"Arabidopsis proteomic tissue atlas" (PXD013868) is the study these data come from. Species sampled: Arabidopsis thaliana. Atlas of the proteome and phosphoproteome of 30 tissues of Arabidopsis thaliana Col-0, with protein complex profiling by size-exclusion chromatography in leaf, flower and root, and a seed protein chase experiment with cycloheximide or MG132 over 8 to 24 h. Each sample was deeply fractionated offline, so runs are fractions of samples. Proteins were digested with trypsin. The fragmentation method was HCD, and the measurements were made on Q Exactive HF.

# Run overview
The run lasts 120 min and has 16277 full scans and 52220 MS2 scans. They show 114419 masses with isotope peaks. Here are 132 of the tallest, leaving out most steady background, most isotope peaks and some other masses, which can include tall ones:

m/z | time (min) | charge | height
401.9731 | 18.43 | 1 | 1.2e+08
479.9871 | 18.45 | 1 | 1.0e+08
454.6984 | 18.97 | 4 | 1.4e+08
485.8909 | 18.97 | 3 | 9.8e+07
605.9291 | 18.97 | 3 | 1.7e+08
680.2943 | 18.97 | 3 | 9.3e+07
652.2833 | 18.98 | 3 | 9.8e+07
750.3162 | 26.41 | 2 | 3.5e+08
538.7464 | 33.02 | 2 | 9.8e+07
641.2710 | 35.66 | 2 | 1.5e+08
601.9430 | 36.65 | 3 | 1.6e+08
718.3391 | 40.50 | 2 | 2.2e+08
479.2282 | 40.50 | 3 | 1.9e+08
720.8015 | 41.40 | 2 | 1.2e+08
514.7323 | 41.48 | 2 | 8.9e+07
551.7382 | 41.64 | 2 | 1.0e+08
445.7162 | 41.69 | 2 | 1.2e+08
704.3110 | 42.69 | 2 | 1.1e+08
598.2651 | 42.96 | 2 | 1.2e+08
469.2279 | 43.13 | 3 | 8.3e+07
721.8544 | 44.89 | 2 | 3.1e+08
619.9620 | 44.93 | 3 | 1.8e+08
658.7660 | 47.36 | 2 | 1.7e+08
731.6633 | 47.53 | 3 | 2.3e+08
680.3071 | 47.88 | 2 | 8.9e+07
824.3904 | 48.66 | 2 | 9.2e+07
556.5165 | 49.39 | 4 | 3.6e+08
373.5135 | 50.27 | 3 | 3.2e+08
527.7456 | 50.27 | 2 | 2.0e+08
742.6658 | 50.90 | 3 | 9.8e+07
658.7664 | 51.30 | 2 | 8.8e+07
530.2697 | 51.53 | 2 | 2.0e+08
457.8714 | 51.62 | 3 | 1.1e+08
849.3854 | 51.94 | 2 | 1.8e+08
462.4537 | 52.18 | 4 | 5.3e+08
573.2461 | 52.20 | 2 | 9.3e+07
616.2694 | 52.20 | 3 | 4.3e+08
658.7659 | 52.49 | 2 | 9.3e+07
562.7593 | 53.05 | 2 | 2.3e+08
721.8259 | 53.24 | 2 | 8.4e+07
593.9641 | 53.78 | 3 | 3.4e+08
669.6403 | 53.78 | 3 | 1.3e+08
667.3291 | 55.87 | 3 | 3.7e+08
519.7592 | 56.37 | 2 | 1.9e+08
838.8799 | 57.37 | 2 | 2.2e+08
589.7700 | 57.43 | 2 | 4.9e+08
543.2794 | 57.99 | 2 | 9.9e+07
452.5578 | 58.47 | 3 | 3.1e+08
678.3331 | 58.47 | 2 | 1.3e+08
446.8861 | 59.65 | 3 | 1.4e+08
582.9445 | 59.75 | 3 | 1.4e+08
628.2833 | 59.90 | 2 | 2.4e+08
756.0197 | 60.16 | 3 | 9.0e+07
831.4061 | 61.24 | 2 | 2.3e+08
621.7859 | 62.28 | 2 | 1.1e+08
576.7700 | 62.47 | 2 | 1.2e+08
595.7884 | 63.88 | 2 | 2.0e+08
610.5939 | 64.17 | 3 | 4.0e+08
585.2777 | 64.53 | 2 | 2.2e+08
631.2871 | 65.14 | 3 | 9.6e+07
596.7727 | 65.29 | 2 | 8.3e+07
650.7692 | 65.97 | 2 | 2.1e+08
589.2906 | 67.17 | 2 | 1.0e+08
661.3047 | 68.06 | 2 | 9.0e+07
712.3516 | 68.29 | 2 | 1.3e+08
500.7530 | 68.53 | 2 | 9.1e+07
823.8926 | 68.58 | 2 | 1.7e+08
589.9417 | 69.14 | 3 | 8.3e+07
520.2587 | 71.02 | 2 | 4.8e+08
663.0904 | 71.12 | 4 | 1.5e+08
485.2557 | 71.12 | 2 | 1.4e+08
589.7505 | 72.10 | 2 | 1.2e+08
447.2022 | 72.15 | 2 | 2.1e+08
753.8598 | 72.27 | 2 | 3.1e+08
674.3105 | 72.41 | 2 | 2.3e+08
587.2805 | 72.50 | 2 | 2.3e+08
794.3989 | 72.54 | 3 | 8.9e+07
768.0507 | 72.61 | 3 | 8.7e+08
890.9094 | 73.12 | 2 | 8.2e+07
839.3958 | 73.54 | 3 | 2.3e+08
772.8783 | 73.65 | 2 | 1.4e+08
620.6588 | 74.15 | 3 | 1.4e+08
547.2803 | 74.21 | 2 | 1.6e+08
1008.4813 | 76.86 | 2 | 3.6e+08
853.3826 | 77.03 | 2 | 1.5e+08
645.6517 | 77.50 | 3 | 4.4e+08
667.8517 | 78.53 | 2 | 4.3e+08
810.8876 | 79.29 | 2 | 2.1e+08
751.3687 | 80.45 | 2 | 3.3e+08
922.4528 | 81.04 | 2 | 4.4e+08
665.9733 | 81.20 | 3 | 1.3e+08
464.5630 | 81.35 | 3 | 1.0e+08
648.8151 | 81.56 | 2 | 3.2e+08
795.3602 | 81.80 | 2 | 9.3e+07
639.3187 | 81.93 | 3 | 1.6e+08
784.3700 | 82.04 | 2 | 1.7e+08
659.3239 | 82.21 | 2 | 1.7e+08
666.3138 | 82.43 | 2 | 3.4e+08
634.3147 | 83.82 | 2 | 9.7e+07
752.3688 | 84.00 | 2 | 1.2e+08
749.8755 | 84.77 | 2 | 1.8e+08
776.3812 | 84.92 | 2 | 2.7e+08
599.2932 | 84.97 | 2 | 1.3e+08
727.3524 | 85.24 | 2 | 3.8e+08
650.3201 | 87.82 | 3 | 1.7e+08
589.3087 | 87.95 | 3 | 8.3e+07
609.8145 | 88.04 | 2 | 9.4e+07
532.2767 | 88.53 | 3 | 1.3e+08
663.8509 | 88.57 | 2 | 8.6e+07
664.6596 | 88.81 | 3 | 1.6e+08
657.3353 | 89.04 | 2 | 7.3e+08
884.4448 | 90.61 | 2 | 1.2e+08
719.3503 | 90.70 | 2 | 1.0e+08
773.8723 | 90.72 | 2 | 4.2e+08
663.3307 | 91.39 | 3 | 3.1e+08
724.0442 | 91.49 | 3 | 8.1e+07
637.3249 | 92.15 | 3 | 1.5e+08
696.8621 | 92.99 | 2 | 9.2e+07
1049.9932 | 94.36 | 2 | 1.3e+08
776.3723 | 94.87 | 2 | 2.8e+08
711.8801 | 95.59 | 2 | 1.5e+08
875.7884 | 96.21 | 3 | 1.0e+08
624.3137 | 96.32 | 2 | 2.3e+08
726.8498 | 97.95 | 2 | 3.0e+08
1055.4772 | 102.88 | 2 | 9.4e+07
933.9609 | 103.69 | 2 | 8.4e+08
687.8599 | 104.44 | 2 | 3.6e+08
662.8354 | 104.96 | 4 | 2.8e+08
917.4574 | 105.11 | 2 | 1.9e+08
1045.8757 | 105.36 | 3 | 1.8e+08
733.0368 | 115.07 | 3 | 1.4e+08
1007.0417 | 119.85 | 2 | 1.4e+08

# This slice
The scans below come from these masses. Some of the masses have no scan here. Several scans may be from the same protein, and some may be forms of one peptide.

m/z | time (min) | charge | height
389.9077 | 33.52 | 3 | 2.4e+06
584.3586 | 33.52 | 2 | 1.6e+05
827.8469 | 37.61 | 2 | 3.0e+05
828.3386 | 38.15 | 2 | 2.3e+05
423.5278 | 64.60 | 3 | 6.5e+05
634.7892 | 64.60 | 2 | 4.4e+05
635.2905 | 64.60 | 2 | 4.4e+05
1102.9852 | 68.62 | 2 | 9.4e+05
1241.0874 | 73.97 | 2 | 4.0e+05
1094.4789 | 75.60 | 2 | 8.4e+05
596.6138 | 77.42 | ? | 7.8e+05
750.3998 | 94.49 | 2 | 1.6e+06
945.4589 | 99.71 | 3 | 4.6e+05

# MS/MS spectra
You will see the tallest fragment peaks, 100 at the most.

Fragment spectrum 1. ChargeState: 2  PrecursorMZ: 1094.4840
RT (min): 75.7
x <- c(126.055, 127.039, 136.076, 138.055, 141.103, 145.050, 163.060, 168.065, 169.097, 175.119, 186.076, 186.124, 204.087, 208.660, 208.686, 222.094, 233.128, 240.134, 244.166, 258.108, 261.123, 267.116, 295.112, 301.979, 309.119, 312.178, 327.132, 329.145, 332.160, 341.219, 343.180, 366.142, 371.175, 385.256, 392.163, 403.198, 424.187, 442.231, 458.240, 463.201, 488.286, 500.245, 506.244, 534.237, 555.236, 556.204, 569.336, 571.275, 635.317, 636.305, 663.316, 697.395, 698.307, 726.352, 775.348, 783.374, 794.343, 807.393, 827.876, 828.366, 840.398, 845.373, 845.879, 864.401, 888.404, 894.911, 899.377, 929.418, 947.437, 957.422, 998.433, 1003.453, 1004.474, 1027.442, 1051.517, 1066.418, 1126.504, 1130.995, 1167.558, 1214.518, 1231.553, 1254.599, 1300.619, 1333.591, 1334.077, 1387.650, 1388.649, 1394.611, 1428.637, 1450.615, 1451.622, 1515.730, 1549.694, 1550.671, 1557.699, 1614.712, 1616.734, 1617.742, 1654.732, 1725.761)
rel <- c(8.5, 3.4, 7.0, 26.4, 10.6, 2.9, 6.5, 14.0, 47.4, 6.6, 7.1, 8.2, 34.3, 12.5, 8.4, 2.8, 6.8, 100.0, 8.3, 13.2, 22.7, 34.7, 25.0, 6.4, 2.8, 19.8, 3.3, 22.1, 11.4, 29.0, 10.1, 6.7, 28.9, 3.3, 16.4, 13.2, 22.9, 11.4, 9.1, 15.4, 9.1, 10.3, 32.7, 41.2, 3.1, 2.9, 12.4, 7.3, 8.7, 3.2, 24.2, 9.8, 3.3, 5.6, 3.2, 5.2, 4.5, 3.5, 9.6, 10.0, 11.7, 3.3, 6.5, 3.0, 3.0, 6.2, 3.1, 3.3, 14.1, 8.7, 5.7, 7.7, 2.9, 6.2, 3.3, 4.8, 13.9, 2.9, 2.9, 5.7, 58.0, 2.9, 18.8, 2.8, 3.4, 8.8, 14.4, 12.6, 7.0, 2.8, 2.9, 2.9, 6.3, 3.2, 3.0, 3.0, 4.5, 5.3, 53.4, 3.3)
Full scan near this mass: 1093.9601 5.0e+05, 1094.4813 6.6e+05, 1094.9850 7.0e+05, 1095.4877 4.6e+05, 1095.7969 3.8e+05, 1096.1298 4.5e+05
Best match: MYPAAPYYPMYGGHQQQVS (99%)
Source protein: Polyadenylate-binding protein RBP47C' (RBP47C', Q9SX80) (or a close relative)
Marked peaks: 726.352: y6; 783.374: y7 +G; 840.398: y8 +G; 1003.453: y9 +Y; 1231.553: y11 +PM; 1394.611: y12 +Y; 1557.699: y13 +Y; 1654.732: y14 +P; 827.876: y14++; 1725.761: y15 +A; 947.437: y17++ +PA; 295.112: b2 +MY; 392.163: b3 +P; 463.201: b4 +A; 534.237: b5 +A; 794.343: b7 +PY; 957.422: b8 +Y; 571.275: y5-H2O; 1214.518: y11-NH3; 267.116: a2; 506.244: a5; 929.418: a8; 240.134: internal-PAA; 332.160: internal-YPA; 403.198: internal-YPAA; 424.187: internal-PYY; 663.316: internal-PAAPYY; 136.076: imm Y

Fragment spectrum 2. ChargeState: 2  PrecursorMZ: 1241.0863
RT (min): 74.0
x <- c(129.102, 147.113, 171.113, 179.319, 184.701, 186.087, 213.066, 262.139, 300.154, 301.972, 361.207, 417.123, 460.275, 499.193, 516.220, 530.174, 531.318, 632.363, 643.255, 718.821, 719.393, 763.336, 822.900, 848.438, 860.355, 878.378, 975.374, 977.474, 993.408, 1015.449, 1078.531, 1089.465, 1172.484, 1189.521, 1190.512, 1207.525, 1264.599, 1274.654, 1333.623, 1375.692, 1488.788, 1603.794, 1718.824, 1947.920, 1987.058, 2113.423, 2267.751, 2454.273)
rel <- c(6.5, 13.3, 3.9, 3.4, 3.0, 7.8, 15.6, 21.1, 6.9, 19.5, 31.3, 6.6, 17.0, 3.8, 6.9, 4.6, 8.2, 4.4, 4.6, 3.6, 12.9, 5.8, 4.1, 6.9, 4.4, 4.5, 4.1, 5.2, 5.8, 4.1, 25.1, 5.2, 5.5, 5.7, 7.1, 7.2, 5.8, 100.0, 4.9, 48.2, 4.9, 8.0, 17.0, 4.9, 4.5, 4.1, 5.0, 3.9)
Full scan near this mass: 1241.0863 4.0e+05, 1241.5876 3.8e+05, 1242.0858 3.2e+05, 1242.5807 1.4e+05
Best match: ANW[Trp->Kynurenin]GTTQDDITPVTEESTAVVDK (85%)
Source protein: RGG repeats nuclear RNA binding protein B (RGGB, O23593)
Marked peaks: 147.113: y1 +K; 262.139: y2 +D; 361.207: y3 +V; 460.275: y4 +V; 531.318: y5 +A; 632.363: y6 +T; 719.393: y7 +S; 848.438: y8 +E; 977.474: y9 +E; 1078.531: y10 +T; 1274.654: y12 +PV; 1375.692: y13 +T; 1488.788: y14 +I; 1603.794: y15 +D; 1718.824: y16 +D; 1947.920: y18 +TQ; 186.087: b2 +AN; 763.336: b7; 878.378: b8 +D; 993.408: b9 +D; 1207.525: b11 +IT; 129.102: y1-H2O; 516.220: b5-H2O; 860.355: b8-H2O; 975.374: b9-H2O; 1089.465: b10-NH3; 1189.521: b11-H2O; 1190.512: b11-NH3; 171.113: internal-AV

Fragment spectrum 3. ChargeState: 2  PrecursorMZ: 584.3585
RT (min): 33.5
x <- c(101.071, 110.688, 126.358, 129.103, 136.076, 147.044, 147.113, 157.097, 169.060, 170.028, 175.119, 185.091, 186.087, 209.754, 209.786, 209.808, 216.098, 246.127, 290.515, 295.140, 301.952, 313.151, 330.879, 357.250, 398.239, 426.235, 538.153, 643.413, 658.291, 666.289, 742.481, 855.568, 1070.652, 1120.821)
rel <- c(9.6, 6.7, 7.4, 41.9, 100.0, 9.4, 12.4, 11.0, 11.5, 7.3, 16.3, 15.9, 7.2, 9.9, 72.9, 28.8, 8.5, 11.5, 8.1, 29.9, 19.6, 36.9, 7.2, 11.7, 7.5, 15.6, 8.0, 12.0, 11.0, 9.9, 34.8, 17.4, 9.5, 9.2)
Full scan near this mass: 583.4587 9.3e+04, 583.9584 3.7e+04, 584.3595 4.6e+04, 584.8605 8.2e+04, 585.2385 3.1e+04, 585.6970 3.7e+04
Best match: PSQIVASKPLK (99%)
Source protein: RGG repeats nuclear RNA binding protein B (RGGB, O23593)
Marked peaks: 147.113: y1 +K; 357.250: y3 +PL; 643.413: y6 +ASK; 742.481: y7 +V; 855.568: y8 +I; 1070.652: y10 +SQ; 185.091: b2 +PS; 313.151: b3 +Q; 426.235: b4 +I; 129.103: y1-H2O; 295.140: b3-H2O; 157.097: a2; 398.239: a4; 101.071: imm Q

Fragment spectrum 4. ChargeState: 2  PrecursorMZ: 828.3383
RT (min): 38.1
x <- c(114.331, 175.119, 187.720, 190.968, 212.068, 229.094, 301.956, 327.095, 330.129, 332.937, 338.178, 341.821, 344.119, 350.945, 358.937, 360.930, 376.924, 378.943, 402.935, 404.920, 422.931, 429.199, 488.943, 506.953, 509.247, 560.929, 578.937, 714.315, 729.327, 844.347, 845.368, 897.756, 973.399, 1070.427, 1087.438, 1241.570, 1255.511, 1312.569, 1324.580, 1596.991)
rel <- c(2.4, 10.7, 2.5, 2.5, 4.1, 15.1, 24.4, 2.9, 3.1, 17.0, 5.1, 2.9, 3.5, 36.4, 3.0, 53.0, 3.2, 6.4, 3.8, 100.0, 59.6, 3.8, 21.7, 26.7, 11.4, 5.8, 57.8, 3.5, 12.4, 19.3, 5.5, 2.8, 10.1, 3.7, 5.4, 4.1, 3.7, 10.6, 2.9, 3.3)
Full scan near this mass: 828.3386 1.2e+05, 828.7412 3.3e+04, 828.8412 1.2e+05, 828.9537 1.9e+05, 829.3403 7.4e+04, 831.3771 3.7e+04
Best match: NNDGPANEN[Deamidated]GYGGGYR (99%)
Source protein: RGG repeats nuclear RNA binding protein B (RGGB, O23593)
Marked peaks: 175.119: y1 +R; 338.178: y2 +Y; 509.247: y5 +GGG; 729.327: y7 +GY; 844.347: y8 +N[Deamidated]; 973.399: y9 +E; 1087.438: y10 +N; 1255.511: y12 +PA; 1312.569: y13 +G; 229.094: b2 +NN; 344.119: b3 +D; 1070.427: y10-NH3; 212.068: b2-NH3; 327.095: b3-NH3

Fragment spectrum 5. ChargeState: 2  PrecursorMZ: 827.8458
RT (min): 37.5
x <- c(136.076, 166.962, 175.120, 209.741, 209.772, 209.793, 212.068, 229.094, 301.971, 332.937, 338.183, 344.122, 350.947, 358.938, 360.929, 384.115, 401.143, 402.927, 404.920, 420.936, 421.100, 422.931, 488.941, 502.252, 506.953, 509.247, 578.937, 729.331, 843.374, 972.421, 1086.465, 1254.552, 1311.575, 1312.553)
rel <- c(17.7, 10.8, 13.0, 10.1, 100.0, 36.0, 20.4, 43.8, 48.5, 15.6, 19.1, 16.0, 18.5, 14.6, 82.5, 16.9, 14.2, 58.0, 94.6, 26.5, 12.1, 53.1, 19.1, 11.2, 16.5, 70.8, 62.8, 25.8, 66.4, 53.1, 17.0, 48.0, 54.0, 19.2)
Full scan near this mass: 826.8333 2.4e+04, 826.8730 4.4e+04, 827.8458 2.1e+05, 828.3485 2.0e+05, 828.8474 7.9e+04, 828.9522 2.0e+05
Against scan 4, this peptide measures about 0.98 Da lighter. The peaks in common include scan 4's b2, b3, y1, y2, y5 and y7. Moved by the same mass: scan 4's y8 to 843.374, y9 to 972.421, y10 to 1086.465, y12 to 1254.552, y13 to 1311.575.
Best match: NNDGPANENGYGGGYR (99%)
Source protein: RGG repeats nuclear RNA binding protein B (RGGB, O23593)
Marked peaks: 175.120: y1 +R; 338.183: y2 +Y; 509.247: y5 +GGG; 729.331: y7 +GY; 843.374: y8 +N; 972.421: y9 +E; 1086.465: y10 +N; 1254.552: y12 +PA; 1311.575: y13 +G; 229.094: b2 +NN; 344.122: b3 +D; 401.143: b4 +G; 212.068: b2-NH3; 384.115: b4-NH3; 136.076: imm Y

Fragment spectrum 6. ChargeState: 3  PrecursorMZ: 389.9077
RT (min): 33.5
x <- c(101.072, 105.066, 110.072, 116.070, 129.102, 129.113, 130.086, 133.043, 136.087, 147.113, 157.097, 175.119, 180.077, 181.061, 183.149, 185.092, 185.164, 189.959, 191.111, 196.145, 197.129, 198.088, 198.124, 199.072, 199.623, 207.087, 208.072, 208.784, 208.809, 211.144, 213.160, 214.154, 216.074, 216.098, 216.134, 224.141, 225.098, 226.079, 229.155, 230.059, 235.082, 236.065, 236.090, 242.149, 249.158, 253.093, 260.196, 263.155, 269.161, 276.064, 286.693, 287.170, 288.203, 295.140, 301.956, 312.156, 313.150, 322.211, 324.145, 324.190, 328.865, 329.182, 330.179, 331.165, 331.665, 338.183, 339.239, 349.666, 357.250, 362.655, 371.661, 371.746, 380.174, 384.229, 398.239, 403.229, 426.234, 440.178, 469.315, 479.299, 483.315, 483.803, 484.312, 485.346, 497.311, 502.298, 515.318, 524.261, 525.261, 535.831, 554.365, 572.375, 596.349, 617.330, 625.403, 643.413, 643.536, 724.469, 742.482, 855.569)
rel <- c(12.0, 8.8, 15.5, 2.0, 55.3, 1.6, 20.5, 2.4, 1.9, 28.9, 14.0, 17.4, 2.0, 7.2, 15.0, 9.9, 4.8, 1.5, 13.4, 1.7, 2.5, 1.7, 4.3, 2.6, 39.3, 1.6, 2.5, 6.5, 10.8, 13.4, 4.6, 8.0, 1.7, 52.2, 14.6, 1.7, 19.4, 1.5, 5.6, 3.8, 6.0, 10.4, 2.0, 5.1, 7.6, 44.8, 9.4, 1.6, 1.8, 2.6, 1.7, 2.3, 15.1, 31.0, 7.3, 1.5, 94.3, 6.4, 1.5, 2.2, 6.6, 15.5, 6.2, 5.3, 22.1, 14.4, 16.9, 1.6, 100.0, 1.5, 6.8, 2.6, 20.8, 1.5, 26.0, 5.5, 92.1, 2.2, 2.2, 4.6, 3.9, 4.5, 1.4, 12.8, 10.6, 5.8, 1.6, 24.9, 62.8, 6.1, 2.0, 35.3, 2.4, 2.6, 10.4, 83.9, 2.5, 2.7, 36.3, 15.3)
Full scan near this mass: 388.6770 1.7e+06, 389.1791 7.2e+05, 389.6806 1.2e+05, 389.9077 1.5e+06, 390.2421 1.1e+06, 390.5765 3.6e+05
The same neutral mass as scan 3, at another charge and at about the same time. The peaks in common include that scan's b2, b3, b4, y1, y3, y6, y7 and y8.
Best match: PSQIVASKPLK (99%)
Source protein: RGG repeats nuclear RNA binding protein B (RGGB, O23593)
Marked peaks: 147.113: y1 +K; 260.196: y2 +L; 357.250: y3 +P; 485.346: y4 +K; 572.375: y5 +S; 286.693: y5++; 643.413: y6 +A; 322.211: y6++; 742.482: y7 +V; 371.746: y7++; 855.569: y8 +I; 535.831: y10++ +SQ; 185.092: b2 +PS; 313.150: b3 +Q; 426.234: b4 +I; 129.102: y1-H2O; 130.086: y1-NH3; 339.239: y3-H2O; 554.365: y5-H2O; 625.403: y6-H2O; 724.469: y7-H2O; 483.315: y9-H2O++; 483.803: y9-NH3++; 295.140: b3-H2O; 502.298: b10-H2O++; 157.097: a2; 398.239: a4; 384.229: parent-NH3+++; 183.149: internal-PL-CO; 185.164: internal-IV-CO; 198.088: internal-SQ-H2O; 198.124: internal-SK-H2O; 211.144: internal-PL; 213.160: internal-IV; 214.154: internal-QI-CO; 216.098: internal-SQ; 216.134: internal-SK; 242.149: internal-QI; 269.161: internal-ASK-H2O; 287.170: internal-ASK; 329.182: internal-SQI; 101.072: imm Q

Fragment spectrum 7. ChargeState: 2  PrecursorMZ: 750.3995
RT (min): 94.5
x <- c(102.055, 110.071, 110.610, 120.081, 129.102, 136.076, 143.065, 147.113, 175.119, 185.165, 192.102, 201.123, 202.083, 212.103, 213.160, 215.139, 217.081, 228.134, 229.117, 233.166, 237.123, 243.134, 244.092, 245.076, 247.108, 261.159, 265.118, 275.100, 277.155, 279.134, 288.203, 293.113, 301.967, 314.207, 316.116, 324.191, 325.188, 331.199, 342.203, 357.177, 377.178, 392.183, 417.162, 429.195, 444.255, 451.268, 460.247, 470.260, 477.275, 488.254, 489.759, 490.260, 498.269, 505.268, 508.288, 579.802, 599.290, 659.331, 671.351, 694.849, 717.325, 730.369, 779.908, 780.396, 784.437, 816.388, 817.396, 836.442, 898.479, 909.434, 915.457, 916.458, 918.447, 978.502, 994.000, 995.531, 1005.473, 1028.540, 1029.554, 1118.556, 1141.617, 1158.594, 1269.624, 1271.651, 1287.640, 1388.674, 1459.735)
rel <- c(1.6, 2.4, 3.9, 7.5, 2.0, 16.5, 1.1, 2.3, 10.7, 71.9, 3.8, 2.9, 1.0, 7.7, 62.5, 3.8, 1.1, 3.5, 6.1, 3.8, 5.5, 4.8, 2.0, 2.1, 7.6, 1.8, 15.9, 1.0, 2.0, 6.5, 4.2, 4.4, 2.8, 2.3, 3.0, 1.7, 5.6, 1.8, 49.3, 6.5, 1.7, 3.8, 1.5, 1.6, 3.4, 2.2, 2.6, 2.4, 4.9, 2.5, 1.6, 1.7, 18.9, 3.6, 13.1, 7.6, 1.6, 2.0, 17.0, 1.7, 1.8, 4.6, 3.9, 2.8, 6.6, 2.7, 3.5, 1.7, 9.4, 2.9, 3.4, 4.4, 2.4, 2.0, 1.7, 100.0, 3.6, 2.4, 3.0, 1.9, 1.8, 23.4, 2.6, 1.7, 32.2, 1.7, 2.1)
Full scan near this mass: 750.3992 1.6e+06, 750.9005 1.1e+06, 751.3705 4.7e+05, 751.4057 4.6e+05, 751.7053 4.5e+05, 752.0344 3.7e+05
Best match: LVEYPNLYGYLR (99%)
Source protein: Uncharacterized protein At5g44000 (At5g44000, Q67XY1)
Marked peaks: 175.119: y1 +R; 288.203: y2 +L; 451.268: y3 +Y; 508.288: y4 +G; 671.351: y5 +Y; 784.437: y6 +L; 898.479: y7 +N; 995.531: y8 +P; 498.269: y8++; 1158.594: y9 +Y; 579.802: y9++; 1287.640: y10 +E; 213.160: b2 +LV; 342.203: b3 +E; 505.268: b4 +Y; 978.502: y8-NH3; 489.759: y8-NH3++; 1269.624: y10-H2O; 324.191: b3-H2O; 185.165: a2; 314.207: a3; 477.275: a4; 201.123: internal-VE-CO; 212.103: internal-PN; 228.134: internal-NL; 229.117: internal-VE; 275.100: internal-EY-H2O; 277.155: internal-LY; 293.113: internal-EY; 325.188: internal-PNL; 392.183: internal-VEY; 488.254: internal-YPNL; 102.055: imm E; 136.076: imm Y
Likely also present: YTDEALVAAAQLSHQYISDR (3+), giving 265.118: b2; 377.178: y3; 490.260: y4; 918.447: y7; 1005.473: y8; 1118.556: y9; 1459.735: y13

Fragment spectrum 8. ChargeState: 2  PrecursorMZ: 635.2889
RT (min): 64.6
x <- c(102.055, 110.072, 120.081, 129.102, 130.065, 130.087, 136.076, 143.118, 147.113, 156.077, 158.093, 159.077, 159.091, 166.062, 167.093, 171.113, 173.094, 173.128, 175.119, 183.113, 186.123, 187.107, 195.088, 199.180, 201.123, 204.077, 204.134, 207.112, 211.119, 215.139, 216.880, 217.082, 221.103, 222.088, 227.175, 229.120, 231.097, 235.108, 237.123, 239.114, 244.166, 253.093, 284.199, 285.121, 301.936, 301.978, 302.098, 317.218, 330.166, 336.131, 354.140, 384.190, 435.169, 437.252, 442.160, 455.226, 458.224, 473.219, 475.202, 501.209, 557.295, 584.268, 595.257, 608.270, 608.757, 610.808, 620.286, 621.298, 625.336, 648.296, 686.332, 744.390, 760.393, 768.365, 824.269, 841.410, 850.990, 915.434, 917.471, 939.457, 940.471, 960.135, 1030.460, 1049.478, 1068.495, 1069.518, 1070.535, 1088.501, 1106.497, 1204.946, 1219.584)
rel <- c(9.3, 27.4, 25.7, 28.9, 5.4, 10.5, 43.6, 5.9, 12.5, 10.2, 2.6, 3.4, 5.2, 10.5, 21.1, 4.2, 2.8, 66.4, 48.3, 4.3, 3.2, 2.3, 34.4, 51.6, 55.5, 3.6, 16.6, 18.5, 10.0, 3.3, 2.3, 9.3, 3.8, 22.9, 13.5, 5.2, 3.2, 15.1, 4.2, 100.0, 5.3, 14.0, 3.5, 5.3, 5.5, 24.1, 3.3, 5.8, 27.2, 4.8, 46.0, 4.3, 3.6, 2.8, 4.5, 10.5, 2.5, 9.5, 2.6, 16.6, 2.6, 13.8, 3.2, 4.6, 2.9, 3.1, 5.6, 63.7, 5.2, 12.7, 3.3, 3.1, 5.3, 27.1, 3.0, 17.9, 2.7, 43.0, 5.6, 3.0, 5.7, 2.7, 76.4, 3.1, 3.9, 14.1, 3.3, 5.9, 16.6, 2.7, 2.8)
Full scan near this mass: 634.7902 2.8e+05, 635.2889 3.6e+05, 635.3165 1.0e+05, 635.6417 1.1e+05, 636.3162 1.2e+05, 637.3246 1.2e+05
Best match: THDFFPYADR with an M+1 precursor (99%)
Source protein: Alpha-mannosidase (AT9943_LOCUS23204, A0A7G2FK63)
Marked peaks: 175.119: y1 +R; 621.298: y5; 768.365: y6 +F; 915.434: y7 +F; 458.224: y7++; 1030.460: y8 +D; 584.268: y9++ +H; 239.114: b2 +TH; 354.140: b3 +D; 501.209: b4 +F; 158.093: y1-NH3; 221.103: b2-H2O; 336.131: b3-H2O; 211.119: a2; 207.112: internal-YA-CO; 235.108: internal-YA; 253.093: internal-HD; 110.072: imm H; 120.081: imm F; 136.076: imm Y

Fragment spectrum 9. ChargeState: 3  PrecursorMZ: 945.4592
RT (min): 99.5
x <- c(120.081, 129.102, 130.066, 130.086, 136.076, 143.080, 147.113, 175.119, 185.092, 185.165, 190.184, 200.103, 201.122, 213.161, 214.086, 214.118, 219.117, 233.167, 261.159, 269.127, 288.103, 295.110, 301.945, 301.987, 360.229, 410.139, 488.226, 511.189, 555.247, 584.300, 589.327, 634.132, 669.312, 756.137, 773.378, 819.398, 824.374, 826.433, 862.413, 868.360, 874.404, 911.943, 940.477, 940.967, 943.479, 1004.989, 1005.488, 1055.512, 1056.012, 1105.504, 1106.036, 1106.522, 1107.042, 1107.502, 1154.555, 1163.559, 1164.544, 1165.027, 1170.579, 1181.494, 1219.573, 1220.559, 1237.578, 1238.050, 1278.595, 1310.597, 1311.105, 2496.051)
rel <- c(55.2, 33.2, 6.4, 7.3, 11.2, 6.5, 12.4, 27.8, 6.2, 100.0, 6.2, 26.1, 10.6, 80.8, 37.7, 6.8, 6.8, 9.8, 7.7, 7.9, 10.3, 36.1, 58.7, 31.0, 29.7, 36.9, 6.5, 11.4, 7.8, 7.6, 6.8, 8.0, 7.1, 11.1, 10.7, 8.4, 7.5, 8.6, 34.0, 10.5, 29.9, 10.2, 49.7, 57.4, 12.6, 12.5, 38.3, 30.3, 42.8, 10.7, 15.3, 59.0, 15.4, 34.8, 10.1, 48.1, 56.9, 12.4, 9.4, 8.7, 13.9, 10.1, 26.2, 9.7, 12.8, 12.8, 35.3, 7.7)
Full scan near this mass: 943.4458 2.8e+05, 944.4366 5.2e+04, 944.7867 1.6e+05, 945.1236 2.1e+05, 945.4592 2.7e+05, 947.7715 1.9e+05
Best match: VIFM[Oxidation]DTTEGVSSVIRPYWSEATGDR with an M+2 precursor (99%)
Source protein: Endoribonuclease YBEY, chloroplastic (YBEY, Q8L5Z4)
Marked peaks: 175.119: y1 +R; 669.312: y11++; 862.413: y15++; 911.943: y16++ +V; 940.477: y17++ +G; 1004.989: y18++ +E; 1055.512: y19++ +T; 1106.036: y20++ +T; 1163.559: y21++ +D; 1310.597: y23++ +FM[Oxidation]; 213.161: b2 +VI; 360.229: b3 +F; 824.374: b7; 826.433: b15++; 1154.555: y21-H2O++; 1278.595: y23-CH4SO++; 185.165: a2; 410.139: internal-FM[Oxidation]D; 120.081: imm F; 136.076: imm Y; 1005.488: y18++ iso1; 1056.012: y19++ iso1; 1311.105: y23++ iso1

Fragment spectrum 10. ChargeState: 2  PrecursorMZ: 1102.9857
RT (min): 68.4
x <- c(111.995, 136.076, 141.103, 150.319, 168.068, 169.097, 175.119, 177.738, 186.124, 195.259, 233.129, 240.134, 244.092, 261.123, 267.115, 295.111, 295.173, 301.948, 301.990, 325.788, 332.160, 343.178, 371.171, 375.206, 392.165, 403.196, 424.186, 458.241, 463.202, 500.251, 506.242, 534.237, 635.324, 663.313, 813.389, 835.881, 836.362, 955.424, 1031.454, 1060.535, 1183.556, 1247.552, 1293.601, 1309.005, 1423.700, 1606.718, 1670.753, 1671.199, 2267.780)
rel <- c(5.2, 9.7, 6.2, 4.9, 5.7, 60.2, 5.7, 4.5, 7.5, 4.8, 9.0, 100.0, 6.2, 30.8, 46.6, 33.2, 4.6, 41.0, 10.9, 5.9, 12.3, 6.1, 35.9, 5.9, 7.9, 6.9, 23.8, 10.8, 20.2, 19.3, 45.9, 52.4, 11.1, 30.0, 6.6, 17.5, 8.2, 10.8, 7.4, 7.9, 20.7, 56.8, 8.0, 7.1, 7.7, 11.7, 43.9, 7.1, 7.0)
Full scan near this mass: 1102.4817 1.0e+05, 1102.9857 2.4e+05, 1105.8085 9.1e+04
Best match: MYPAAPYYPM[Oxidation]YGGHQQQVS with an M+1 precursor (80%)
Source protein: Polyadenylate-binding protein RBP47C' (RBP47C', Q9SX80) (or a close relative), if the peptide is right
Marked peaks: 1247.552: y11; 1670.753: y14 +PYY; 835.881: y14++; 955.424: y17++ +PAA; 295.111: b2 +MY; 392.165: b3 +P; 463.202: b4 +A; 534.237: b5 +A; 1183.556: y11-CH4SO; 267.115: a2; 506.242: a5; 240.134: internal-PAA; 332.160: internal-YPA; 403.196: internal-YPAA; 424.186: internal-PYY; 500.251: internal-PAAPY; 663.313: internal-PAAPYY; 136.076: imm Y

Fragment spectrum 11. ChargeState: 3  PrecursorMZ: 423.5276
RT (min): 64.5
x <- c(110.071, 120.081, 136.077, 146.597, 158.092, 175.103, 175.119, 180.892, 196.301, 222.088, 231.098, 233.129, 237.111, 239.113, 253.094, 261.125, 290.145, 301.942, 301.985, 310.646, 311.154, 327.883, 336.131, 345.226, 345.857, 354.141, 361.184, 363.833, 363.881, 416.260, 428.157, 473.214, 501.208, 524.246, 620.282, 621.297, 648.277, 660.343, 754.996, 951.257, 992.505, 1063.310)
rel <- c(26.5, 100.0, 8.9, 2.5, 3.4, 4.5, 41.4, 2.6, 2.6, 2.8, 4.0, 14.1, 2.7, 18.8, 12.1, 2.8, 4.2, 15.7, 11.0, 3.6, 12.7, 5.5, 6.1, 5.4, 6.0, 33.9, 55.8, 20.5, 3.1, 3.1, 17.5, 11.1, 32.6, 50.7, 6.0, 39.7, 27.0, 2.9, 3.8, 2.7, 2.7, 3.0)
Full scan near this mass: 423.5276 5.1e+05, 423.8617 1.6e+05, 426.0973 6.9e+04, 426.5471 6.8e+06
Best match: THDFFPYADR (99%)
Source protein: Alpha-mannosidase (AT9943_LOCUS23204, A0A7G2FK63)
Marked peaks: 175.119: y1 +R; 290.145: y2 +D; 361.184: y3 +A; 524.246: y4 +Y; 621.297: y5 +P; 311.154: y5++; 239.113: b2 +TH; 354.141: b3 +D; 501.208: b4 +F; 648.277: b5 +F; 158.092: y1-NH3; 336.131: b3-H2O; 473.214: a4; 620.282: a5; 233.129: internal-PY-CO; 253.094: internal-HD; 261.125: internal-PY; 110.071: imm H; 120.081: imm F; 136.077: imm Y

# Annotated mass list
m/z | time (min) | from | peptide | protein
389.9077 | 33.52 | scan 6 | PSQIVASKPLK | RGGB
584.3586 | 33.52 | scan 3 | PSQIVASKPLK | RGGB
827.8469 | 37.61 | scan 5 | NNDGPANENGYGGGYR | RGGB
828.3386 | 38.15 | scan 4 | NNDGPANEN[Deamidated]GYGGGYR | RGGB
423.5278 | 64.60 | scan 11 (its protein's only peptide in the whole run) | THDFFPYADR | Alpha-mannosidase (A0A7G2FK63) (rests on one peptide)
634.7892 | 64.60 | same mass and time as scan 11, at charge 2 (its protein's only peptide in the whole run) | THDFFPYADR | Alpha-mannosidase (A0A7G2FK63) (rests on one peptide)
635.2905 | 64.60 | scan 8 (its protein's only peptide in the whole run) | THDFFPYADR with an M+1 precursor | Alpha-mannosidase (A0A7G2FK63) (rests on one peptide)
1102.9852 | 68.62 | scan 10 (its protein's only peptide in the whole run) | MYPAAPYYPM[Oxidation]YGGHQQQVS with an M+1 precursor (uncertain) | RBP47C' (or a close relative), if the peptide is right (rests on one peptide)
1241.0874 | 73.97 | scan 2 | ANW[Trp->Kynurenin]GTTQDDITPVTEESTAVVDK | RGGB
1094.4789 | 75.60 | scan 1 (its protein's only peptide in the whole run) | MYPAAPYYPMYGGHQQQVS | RBP47C' (or a close relative) (rests on one peptide)
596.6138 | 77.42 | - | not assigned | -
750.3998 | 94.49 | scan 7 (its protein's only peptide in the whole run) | LVEYPNLYGYLR | Uncharacterized protein At5g44000 (Q67XY1) (rests on one peptide)
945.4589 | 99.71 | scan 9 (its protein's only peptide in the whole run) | VIFM[Oxidation]DTTEGVSSVIRPYWSEATGDR with an M+2 precursor | YBEY (rests on one peptide)

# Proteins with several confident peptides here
- Scans 2, 3, 4, 5 and 6: 3 peptides of RGG repeats nuclear RNA binding protein B (RGGB, O23593). These scans cover residues 17-27, 84-99 and 160-182 of its 360 residues.